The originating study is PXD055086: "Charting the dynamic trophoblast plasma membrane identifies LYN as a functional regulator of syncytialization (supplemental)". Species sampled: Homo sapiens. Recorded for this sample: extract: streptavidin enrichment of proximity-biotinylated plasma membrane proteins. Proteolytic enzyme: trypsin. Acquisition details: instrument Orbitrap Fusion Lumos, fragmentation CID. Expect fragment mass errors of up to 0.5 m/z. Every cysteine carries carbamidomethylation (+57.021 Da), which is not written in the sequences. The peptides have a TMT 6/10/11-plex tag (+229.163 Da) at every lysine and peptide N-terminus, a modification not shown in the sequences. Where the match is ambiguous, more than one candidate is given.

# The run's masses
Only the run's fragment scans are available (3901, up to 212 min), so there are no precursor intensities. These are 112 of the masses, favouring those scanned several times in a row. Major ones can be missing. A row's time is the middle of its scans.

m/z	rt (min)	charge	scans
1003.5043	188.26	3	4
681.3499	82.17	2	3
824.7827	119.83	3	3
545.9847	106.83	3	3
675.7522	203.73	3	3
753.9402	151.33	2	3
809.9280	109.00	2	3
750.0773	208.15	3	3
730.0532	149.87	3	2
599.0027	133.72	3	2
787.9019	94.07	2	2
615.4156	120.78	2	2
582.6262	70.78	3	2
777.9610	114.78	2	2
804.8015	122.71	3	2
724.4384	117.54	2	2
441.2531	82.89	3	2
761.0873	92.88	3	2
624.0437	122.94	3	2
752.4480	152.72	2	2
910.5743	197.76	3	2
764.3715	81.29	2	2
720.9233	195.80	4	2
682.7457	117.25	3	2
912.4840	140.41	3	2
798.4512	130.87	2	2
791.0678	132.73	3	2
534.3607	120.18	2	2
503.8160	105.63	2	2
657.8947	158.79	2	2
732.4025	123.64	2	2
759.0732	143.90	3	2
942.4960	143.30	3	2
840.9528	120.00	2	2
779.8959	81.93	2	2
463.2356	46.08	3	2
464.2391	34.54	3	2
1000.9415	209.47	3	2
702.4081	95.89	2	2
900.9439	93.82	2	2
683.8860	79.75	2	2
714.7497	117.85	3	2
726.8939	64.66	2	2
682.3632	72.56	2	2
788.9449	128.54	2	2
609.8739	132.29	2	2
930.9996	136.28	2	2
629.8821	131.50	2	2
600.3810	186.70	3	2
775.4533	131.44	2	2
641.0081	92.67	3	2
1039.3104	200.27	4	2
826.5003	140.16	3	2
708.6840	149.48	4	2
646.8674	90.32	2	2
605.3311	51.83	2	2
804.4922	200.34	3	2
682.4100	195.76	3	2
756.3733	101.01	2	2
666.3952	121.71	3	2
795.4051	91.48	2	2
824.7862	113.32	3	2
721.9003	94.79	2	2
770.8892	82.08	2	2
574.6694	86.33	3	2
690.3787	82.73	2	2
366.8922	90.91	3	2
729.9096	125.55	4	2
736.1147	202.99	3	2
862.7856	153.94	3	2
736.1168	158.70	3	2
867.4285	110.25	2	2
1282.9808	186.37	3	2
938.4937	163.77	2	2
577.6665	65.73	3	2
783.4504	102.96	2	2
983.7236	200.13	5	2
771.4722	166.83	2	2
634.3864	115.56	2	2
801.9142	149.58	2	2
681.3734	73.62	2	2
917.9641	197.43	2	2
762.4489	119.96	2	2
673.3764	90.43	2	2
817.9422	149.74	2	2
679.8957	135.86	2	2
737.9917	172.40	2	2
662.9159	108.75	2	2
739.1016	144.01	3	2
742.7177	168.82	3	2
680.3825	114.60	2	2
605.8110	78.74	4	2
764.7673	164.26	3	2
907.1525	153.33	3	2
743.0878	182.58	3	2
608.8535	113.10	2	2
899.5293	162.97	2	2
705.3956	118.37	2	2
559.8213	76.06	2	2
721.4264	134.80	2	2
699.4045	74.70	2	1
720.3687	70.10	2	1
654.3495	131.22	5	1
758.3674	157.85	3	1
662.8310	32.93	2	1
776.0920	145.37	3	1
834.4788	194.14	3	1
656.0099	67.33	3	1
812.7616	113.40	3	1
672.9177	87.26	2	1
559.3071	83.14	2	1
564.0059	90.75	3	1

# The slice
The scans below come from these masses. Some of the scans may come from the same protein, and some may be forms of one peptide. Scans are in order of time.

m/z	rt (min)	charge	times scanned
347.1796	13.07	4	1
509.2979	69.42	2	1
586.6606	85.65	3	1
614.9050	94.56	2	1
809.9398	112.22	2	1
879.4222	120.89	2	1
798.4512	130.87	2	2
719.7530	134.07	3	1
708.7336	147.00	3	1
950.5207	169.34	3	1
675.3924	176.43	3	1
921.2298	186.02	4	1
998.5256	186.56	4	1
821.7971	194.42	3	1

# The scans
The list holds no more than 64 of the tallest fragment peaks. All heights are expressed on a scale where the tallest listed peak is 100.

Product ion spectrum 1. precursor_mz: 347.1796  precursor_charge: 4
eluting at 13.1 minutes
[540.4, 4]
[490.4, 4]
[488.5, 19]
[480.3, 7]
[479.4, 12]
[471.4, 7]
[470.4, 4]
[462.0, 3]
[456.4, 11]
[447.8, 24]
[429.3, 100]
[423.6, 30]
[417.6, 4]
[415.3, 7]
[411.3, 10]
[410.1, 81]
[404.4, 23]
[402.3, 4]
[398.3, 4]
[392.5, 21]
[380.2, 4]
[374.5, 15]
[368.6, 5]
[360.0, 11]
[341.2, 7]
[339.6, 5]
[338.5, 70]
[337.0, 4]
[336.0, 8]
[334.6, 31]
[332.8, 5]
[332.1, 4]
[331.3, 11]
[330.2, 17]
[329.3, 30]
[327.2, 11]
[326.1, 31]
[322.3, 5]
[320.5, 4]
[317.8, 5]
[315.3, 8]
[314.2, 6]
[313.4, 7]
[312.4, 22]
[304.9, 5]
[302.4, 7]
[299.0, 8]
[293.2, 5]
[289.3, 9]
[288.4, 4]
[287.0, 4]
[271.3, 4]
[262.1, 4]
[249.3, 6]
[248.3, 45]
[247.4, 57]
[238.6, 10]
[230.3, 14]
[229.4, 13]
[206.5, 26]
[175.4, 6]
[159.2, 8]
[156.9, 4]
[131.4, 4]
Peak assignments:
y2 +HR	312.4
y4 +EV	540.4
y5++ +Q	334.6
y6++ +D	392.5
y7++ +Q	456.4
b5++	360.0
b6++ +Q	423.6
b7++ +E	488.5
b7-H2O++	479.4
Shortlist:
1) TGSQDQEVHR [almost certain]

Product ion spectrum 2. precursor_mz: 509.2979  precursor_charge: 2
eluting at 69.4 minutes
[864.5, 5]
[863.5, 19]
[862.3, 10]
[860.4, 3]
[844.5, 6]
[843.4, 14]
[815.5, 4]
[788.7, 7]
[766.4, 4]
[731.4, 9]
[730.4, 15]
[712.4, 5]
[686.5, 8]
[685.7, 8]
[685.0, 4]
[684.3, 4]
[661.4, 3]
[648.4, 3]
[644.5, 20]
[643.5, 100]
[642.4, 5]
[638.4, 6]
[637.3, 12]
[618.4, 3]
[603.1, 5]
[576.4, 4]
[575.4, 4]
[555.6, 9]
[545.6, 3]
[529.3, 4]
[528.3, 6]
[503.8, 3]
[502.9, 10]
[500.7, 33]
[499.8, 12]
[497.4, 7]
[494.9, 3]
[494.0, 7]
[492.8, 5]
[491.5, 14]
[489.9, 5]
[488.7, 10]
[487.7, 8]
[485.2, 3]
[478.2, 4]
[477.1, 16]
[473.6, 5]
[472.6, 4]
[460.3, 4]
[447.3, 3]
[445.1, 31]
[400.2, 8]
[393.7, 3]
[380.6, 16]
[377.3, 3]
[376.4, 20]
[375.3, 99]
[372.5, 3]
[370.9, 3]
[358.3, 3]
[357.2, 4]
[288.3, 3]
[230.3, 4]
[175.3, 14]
Peak assignments:
y1 +R	175.3
y2 +I	288.3
y3 +S	375.3
y5 +QD	618.4
b2 +GL	400.2
b3 +Q	528.3
b4 +D	643.5
b5 +S	730.4
b6 +I	843.4
b5-H2O	712.4
prec-H2O++	500.7
y3 13C	376.4
b4 13C	644.5
b6 13C	844.5
Shortlist:
1) GLQDSIR [highly likely]

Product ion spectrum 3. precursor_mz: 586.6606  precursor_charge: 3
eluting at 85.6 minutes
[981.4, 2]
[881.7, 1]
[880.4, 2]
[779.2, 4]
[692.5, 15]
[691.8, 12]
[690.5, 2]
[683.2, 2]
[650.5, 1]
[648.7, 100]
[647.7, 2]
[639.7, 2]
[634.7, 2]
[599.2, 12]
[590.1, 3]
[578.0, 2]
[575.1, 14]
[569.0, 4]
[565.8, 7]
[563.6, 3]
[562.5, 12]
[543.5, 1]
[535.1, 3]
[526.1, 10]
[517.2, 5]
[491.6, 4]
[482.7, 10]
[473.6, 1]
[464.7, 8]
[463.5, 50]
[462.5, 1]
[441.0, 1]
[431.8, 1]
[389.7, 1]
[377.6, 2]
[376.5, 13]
Peak assignments:
y1 +K	376.5
y2 +S	463.5
y3 +V	562.5
y4 +Q	690.5
b7++	491.6
b8++ +S	535.1
b9++ +Q	599.2
b10++ +V	648.7
b11++ +S	691.8
b7-H2O++	482.7
b8-H2O++	526.1
y1 13C	377.6
y3 13C	563.6
Shortlist:
1) GEVTYTTSQVSK [almost certain]

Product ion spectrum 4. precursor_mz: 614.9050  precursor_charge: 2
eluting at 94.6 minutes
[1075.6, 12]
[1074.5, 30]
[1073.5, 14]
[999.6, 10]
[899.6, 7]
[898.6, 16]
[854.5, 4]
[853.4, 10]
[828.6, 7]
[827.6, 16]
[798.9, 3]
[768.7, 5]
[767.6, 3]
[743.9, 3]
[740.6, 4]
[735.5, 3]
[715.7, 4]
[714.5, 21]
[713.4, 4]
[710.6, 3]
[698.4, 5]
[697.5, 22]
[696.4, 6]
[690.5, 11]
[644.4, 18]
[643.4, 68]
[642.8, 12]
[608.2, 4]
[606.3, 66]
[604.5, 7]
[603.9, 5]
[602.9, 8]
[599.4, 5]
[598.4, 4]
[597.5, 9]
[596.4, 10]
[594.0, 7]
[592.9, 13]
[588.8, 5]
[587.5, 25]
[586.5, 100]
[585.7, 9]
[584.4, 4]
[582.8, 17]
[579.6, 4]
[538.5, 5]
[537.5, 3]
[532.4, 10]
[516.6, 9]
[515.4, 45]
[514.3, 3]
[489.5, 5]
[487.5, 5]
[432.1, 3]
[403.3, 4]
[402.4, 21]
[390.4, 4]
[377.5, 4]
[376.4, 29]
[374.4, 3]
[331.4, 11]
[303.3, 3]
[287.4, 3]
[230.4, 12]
Peak assignments:
y1 +K	376.4
y2 +L	489.5
y3 +P	586.5
y4 +Q	714.5
y5 +L	827.6
y6 +A	898.6
b1 +T	331.4
b2 +A	402.4
b3 +L	515.4
b4 +Q	643.4
b5 +P	740.6
y4-NH3	697.5
a1	303.3
a2	374.4
a3	487.5
prec-H2O++	606.3
y1 13C	377.5
b2 13C	403.3
b3 13C	516.6
y3 13C	587.5
b4 13C	644.4
y4-NH3 13C	698.4
y4 13C	715.7
y5 13C	828.6
y6 13C	899.6
Shortlist:
1) TALQPLK [almost certain]

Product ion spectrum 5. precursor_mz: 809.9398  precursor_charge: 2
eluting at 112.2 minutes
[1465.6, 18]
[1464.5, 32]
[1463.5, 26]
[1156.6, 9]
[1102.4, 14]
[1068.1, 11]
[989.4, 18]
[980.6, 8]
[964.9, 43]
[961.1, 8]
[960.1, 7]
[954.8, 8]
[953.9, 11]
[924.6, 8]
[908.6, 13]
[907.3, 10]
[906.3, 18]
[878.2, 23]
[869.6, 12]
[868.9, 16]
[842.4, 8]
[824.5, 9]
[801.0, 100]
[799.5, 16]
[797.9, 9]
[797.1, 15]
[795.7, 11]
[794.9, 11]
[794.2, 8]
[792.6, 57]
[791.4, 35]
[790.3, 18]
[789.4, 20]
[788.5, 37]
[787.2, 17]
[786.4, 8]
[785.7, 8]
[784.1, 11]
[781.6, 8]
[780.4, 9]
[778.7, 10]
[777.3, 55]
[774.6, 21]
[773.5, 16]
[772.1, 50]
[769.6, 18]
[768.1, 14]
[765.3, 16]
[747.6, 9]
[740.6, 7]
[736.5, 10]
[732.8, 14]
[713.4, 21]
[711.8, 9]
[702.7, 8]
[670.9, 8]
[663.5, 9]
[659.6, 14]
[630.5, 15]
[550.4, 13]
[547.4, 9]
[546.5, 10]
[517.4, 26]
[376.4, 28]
Peak assignments:
y1 +K	376.4
y3 +SS	550.4
y4 +Y	713.4
y5 +E	842.4
y6 +F	989.4
y7 +I	1102.4
b3 +GTE	517.4
b4 +I	630.5
b5 +F	777.3
b6 +E	906.3
b8 +YS	1156.6
y5-H2O	824.5
prec-H2O++	801.0
b6 13C	907.3
Shortlist:
1) GTEIFEYSSK [almost certain]

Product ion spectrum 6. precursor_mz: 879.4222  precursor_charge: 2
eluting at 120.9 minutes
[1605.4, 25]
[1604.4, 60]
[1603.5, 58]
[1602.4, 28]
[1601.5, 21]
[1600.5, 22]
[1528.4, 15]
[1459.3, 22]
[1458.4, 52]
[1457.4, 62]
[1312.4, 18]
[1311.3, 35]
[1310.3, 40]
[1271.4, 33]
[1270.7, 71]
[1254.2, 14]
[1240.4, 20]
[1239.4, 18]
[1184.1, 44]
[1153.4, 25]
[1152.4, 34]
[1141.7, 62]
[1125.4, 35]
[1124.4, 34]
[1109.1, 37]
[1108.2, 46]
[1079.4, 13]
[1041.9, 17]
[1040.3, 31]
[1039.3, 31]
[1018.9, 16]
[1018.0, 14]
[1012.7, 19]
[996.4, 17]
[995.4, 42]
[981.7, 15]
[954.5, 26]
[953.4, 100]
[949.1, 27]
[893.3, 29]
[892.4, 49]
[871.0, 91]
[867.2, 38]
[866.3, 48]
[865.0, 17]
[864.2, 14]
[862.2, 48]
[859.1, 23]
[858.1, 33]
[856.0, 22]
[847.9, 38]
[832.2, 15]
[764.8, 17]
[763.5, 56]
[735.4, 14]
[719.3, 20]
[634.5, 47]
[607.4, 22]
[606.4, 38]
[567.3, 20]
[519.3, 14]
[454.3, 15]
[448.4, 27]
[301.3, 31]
Peak assignments:
y4	519.3
y5 +S	606.4
y6 +L	719.3
y7 +F	866.3
y8 +E	995.4
y9 +E	1124.4
y11 +GE	1310.3
y12 +F	1457.4
b1 +A	301.3
b2 +F	448.4
b5 +GEE	763.5
b6 +E	892.4
b7 +F	1039.3
b8 +L	1152.4
b9 +S	1239.4
a5	735.4
b6 13C	893.3
y8 13C	996.4
b8 13C	1153.4
y11 13C	1311.3
y12 13C	1458.4
Shortlist:
1) AFGEEEFLSSCPR [almost certain]

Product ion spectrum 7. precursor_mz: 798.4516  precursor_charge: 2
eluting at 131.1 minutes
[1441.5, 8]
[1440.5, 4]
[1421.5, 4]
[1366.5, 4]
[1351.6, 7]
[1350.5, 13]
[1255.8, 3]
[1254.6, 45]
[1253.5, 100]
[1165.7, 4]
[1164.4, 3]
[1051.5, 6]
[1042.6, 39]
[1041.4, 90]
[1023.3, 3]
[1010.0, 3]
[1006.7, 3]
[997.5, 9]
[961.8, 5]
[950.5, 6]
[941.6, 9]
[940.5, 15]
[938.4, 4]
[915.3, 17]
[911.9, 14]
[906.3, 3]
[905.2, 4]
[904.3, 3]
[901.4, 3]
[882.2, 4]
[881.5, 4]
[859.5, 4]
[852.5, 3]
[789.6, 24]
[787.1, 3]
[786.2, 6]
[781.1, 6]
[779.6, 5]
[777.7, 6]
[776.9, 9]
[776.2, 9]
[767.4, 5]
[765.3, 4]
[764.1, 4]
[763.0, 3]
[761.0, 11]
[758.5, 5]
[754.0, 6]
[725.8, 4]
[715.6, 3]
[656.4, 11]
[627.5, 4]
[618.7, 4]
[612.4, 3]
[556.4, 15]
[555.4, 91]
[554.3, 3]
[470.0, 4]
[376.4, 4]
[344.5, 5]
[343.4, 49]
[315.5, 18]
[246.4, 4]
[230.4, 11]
Peak assignments:
y9	940.5
y10 +T	1041.4
y12 +PD	1253.5
b1 +L	343.4
b3 +PD	555.4
b4 +T	656.4
b6 +PQ	881.5
b7 +G	938.4
b8 +L	1051.5
b11 +LGE	1350.5
b12 +A	1421.5
prec-H2O++	789.6
b3 13C	556.4
y9 13C	941.6
y10 13C	1042.6
y12 13C	1254.6
b11 13C	1351.6
Shortlist:
1) LPDTPQGLLGEAR [almost certain]

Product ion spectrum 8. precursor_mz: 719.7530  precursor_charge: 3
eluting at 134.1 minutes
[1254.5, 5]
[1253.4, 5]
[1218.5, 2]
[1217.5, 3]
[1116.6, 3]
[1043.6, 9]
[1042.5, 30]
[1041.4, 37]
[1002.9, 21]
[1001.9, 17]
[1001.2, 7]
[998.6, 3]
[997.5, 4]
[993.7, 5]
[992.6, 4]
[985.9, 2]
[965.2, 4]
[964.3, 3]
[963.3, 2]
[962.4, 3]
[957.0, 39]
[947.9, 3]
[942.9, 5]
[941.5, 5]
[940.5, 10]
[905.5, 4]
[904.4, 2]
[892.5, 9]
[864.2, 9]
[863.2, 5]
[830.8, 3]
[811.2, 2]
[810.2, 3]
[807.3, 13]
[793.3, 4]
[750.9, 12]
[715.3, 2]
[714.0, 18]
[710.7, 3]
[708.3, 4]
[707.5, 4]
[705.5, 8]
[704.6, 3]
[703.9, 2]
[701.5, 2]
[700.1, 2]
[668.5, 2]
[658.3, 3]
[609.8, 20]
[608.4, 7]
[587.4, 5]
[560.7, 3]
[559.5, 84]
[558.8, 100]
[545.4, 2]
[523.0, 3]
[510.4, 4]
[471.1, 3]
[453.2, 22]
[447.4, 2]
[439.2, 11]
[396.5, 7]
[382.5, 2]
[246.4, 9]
Against scan 7, the neutral mass is about 561.35 Da heavier. Shared peaks include scan 7's y9 and y10. Shifted by that mass: that scan's b1 to 904.4 (b4 here), b3 to 1116.6 (b6 here).
Peak assignments:
y5	545.4
y6 +L	658.3
y7 +G	715.3
y9 +PQ	940.5
y10 +T	1041.4
b4	904.4
b4++	453.2
b6 +PD	1116.6
b6++	558.8
b7++ +T	609.8
b10++ +PQG	750.9
b11++ +L	807.3
b13++ +LG	892.5
b14++ +E	957.0
prec-H2O+++	714.0
y9 13C	941.5
y10 13C	1042.5
Shortlist:
1) GFKLPDTPQGLLGEAR [almost certain]

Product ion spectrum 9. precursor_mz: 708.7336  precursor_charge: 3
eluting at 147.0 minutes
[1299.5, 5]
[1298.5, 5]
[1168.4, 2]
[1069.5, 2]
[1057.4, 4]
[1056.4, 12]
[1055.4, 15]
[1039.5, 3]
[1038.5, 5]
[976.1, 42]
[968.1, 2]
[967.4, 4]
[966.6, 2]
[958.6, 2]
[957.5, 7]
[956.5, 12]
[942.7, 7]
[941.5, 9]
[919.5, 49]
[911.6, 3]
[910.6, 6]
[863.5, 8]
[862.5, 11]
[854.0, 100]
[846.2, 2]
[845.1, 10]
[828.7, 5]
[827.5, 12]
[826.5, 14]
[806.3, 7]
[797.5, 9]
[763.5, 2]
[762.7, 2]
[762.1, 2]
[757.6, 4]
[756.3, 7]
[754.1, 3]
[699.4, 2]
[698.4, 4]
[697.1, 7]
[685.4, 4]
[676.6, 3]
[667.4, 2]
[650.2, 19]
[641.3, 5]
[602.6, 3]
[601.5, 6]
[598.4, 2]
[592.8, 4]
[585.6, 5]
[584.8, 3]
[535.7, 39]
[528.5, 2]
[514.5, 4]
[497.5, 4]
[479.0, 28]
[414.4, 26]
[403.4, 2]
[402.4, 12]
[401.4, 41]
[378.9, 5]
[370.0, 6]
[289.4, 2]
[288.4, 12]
Peak assignments:
y2 +LR	288.4
y3 +L	401.4
y4 +I	514.5
y5 +S	601.5
y7 +PQ	826.5
y8 +D	941.5
y9 +N	1055.4
y10++ +L	584.8
b4	598.4
b5 +S	685.4
b6 +A	756.3
b8 +AE	956.5
b8++	479.0
b9 +L	1069.5
b9++	535.7
b11++ +ND	650.2
b12++ +P	698.4
b15++ +QSI	862.5
b5-H2O	667.4
y3 13C	402.4
y5 13C	602.6
b8 13C	957.5
y9 13C	1056.4
Shortlist:
1) GPITSAAELNDPQSILLR [almost certain]

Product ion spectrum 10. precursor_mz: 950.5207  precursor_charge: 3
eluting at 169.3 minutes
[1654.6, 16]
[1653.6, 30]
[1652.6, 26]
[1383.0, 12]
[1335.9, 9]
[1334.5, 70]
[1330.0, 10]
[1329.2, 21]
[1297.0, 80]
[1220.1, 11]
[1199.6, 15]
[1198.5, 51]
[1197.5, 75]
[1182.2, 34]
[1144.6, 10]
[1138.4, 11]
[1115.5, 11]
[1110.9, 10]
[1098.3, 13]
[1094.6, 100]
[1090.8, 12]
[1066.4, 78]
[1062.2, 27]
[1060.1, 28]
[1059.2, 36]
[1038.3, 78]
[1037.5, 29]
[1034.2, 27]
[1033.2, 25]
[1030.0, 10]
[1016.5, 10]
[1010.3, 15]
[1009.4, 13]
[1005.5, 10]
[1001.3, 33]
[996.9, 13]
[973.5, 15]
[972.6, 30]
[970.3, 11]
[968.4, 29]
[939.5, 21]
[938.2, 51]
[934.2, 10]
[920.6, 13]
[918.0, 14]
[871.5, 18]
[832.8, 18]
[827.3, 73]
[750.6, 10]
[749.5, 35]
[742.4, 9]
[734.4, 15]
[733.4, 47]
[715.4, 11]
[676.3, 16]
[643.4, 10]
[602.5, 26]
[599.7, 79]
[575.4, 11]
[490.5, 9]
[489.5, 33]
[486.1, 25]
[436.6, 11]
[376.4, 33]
Peak assignments:
y5	575.4
y6 +T	676.3
y7 +G	733.4
y10 +ALV	1016.5
y11 +V	1115.5
y16	1652.6
y16++	827.3
b6	742.4
b7 +E	871.5
b8 +V	970.3
b9 +Q	1098.3
b10 +V	1197.5
b18++	1009.4
b19++ +V	1059.2
b21++ +GT	1138.4
b25-H2O++	1329.2
y7 13C	734.4
b10 13C	1198.5
y16 13C	1653.6
Shortlist:
1) SPTGAVEVQVPEDPVVALVGTDATLR [highly likely]

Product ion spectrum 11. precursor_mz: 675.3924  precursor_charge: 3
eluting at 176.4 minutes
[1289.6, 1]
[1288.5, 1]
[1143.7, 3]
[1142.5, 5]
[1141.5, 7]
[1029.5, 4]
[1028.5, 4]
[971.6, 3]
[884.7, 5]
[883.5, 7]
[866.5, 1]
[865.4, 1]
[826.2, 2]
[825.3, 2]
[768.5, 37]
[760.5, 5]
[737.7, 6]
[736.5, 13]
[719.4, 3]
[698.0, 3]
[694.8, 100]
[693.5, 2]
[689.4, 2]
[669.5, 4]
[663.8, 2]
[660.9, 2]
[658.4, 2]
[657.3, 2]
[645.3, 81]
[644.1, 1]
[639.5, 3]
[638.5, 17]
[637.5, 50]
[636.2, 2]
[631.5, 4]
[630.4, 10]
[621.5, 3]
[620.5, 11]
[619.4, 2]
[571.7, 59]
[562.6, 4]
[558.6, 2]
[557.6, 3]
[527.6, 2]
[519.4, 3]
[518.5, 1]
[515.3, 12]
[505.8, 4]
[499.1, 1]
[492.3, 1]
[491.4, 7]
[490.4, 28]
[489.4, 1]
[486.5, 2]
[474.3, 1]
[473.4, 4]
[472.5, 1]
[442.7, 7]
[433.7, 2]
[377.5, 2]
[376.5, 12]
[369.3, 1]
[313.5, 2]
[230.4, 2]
Peak assignments:
y1 +K	376.5
y2 +N	490.4
y3 +F	637.5
y4 +V	736.5
y5 +F	883.5
y10++	698.0
b4	630.4
b7 +PPF	971.6
b8 +G	1028.5
b8++	515.3
b9 +I	1141.5
b9++	571.7
b10++ +F	645.3
b11++ +V	694.8
y3-H2O	619.4
y3-NH3	620.5
y4-NH3	719.4
b8-H2O++	505.8
b9-H2O++	562.6
prec-H2O+++	669.5
y1 13C	377.5
y2 13C	491.4
y3-NH3 13C	621.5
b4 13C	631.5
y3 13C	638.5
b9 13C	1142.5
Shortlist:
1) GITEPPFGIFVFNK [almost certain]

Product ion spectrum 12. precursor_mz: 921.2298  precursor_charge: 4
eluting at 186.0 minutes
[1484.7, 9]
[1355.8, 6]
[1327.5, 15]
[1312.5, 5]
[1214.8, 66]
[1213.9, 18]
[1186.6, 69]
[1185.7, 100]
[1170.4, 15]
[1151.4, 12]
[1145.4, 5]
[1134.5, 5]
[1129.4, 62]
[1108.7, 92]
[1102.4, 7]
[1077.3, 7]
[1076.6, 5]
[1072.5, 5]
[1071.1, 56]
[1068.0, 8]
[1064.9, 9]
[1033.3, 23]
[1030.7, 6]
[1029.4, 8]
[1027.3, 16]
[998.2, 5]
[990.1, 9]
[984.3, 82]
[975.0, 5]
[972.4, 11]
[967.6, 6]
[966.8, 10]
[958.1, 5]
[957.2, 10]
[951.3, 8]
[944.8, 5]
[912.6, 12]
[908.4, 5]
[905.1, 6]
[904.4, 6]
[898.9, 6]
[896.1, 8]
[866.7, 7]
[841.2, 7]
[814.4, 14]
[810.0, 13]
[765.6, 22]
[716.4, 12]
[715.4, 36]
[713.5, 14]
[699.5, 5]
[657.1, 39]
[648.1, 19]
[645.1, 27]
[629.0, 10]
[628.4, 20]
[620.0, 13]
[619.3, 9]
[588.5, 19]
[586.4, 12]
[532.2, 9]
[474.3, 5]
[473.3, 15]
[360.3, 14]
Peak assignments:
y3 +QGR	360.3
y4 +I	473.3
y5 +L	586.4
y6 +E	715.4
y7 +V	814.4
y9 +GT	972.4
y10 +G	1029.4
y12++ +PE	628.4
y13++ +G	657.1
y14++ +L	713.5
y17++ +HLD	896.1
y20++ +DSC	1077.3
b5	699.5
b9++	588.5
b12++ +LQL	765.6
b18++	1129.4
b19++ +L	1185.7
b22++ +GPE	1327.5
b23++ +G	1355.8
b26++ +GTV	1484.7
y20-H2O++	1068.0
b10++ or y18-H2O+++	645.1
y4 13C	474.3
y6 13C	716.4
Shortlist:
1) VSPSVSEFLLQLDSCHLDLGPEGGTVELIQGR [highly likely]

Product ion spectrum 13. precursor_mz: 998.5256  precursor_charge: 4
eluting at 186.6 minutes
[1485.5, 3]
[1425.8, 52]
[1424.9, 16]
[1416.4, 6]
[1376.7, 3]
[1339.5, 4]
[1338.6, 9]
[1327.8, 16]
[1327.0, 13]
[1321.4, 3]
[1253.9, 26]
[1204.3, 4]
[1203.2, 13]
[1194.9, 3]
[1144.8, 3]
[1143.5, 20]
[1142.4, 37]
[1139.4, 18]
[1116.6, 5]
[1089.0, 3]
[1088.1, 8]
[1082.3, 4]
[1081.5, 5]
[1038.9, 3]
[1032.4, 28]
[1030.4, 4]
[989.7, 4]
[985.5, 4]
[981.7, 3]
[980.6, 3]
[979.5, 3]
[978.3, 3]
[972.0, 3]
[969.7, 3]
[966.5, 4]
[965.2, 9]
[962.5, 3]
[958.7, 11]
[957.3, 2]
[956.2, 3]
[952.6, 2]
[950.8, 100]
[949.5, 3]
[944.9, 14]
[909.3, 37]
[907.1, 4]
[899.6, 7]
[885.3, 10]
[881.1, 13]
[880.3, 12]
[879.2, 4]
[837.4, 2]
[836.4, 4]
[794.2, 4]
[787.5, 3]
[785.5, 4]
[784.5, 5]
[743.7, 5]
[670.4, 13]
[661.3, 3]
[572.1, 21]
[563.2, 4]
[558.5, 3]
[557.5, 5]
Peak assignments:
y5	836.4
y14++	880.3
y15++ +G	909.3
y16++ +V	958.7
y17++ +F	1032.4
y18++ +V	1081.5
y19++ +D	1139.4
y20++ +Q	1203.2
y21++ +T	1253.9
y22++ +F	1327.0
y22+++	885.3
y23++ +V	1376.7
y24++ +P	1424.9
y24+++	950.8
b4	670.4
b5 +N	784.5
b6 +D	899.6
b8 +NE	1142.4
b15++	965.2
b17++ +FV	1088.1
b18++ +G	1116.6
b10 or b22++	1338.6
y5 13C	837.4
b8 13C	1143.5
Shortlist:
1) VLDINDNEPVFTQDVFVGSVEELSAAHTLVM(+15.99)K [almost certain]

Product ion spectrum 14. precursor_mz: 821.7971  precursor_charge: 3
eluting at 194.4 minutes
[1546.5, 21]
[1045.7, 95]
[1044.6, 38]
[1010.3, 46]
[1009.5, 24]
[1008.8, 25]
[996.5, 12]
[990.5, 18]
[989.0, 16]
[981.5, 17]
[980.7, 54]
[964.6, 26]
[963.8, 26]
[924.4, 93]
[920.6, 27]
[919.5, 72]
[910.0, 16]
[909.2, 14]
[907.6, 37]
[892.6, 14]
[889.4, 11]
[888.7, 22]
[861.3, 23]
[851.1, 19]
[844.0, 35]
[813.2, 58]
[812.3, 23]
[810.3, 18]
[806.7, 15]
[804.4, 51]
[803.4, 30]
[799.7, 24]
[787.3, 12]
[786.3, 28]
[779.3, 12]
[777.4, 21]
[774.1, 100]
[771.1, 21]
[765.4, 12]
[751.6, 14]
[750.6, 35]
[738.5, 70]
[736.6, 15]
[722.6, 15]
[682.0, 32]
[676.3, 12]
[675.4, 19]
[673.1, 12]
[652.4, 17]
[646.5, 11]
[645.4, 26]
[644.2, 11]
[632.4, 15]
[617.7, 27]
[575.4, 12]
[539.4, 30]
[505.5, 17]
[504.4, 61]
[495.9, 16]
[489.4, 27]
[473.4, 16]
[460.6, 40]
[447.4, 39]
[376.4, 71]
Peak assignments:
y1 +K	376.4
y2 +A	447.4
y3 +G	504.4
y4 +L	617.7
y7 +GFA	892.6
y8 +A	963.8
y12++	645.4
b11++	673.1
b12++ +V	722.6
b16++	888.7
b17++ +A	924.4
b18++ +L	980.7
b19++ +G	1009.5
b20++ +A	1044.6
y3 13C	505.5
Shortlist:
1) WLDPGAFGTLGVGAGFALGAK [highly likely]

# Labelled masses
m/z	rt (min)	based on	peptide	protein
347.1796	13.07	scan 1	TGSQDQEVHR	ENG
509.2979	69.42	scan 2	GLQDSIR	-
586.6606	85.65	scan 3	GEVTYTTSQVSK	ENG
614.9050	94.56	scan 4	TALQPLK	CD276
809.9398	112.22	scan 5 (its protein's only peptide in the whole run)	GTEIFEYSSK	TENM3 (rests on one peptide)
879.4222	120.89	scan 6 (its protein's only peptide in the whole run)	AFGEEEFLSSCPR	GPR32 (rests on one peptide)
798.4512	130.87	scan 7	LPDTPQGLLGEAR	ENG
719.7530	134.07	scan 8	GFKLPDTPQGLLGEAR	ENG
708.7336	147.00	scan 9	GPITSAAELNDPQSILLR	ENG
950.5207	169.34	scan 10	SPTGAVEVQVPEDPVVALVGTDATLR	CD276
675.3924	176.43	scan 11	GITEPPFGIFVFNK	DSG2
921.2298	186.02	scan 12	VSPSVSEFLLQLDSCHLDLGPEGGTVELIQGR	ENG
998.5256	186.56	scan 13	VLDINDNEPVFTQDVFVGSVEELSAAHTLVM(+15.99)K	DSG2
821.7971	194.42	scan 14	WLDPGAFGTLGVGAGFALGAK	ILVBL

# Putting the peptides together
- Scans 1, 3, 7, 8, 9 and 12: 6 peptides of Endoglin (ENG, P17813). These scans cover residues 40-51, 154-171, 289-304, 479-510 and 557-566 of its 658 residues.
- Scans 4 and 10: 2 peptides of CD276 antigen (CD276, Q5ZPR3). These scans cover residues 242-267 and 515-521 of its 534 residues.
- Scans 11 and 13: 2 peptides of Desmoglein-2 (DSG2, Q14126). These scans cover residues 93-106 and 149-180 of its 1118 residues.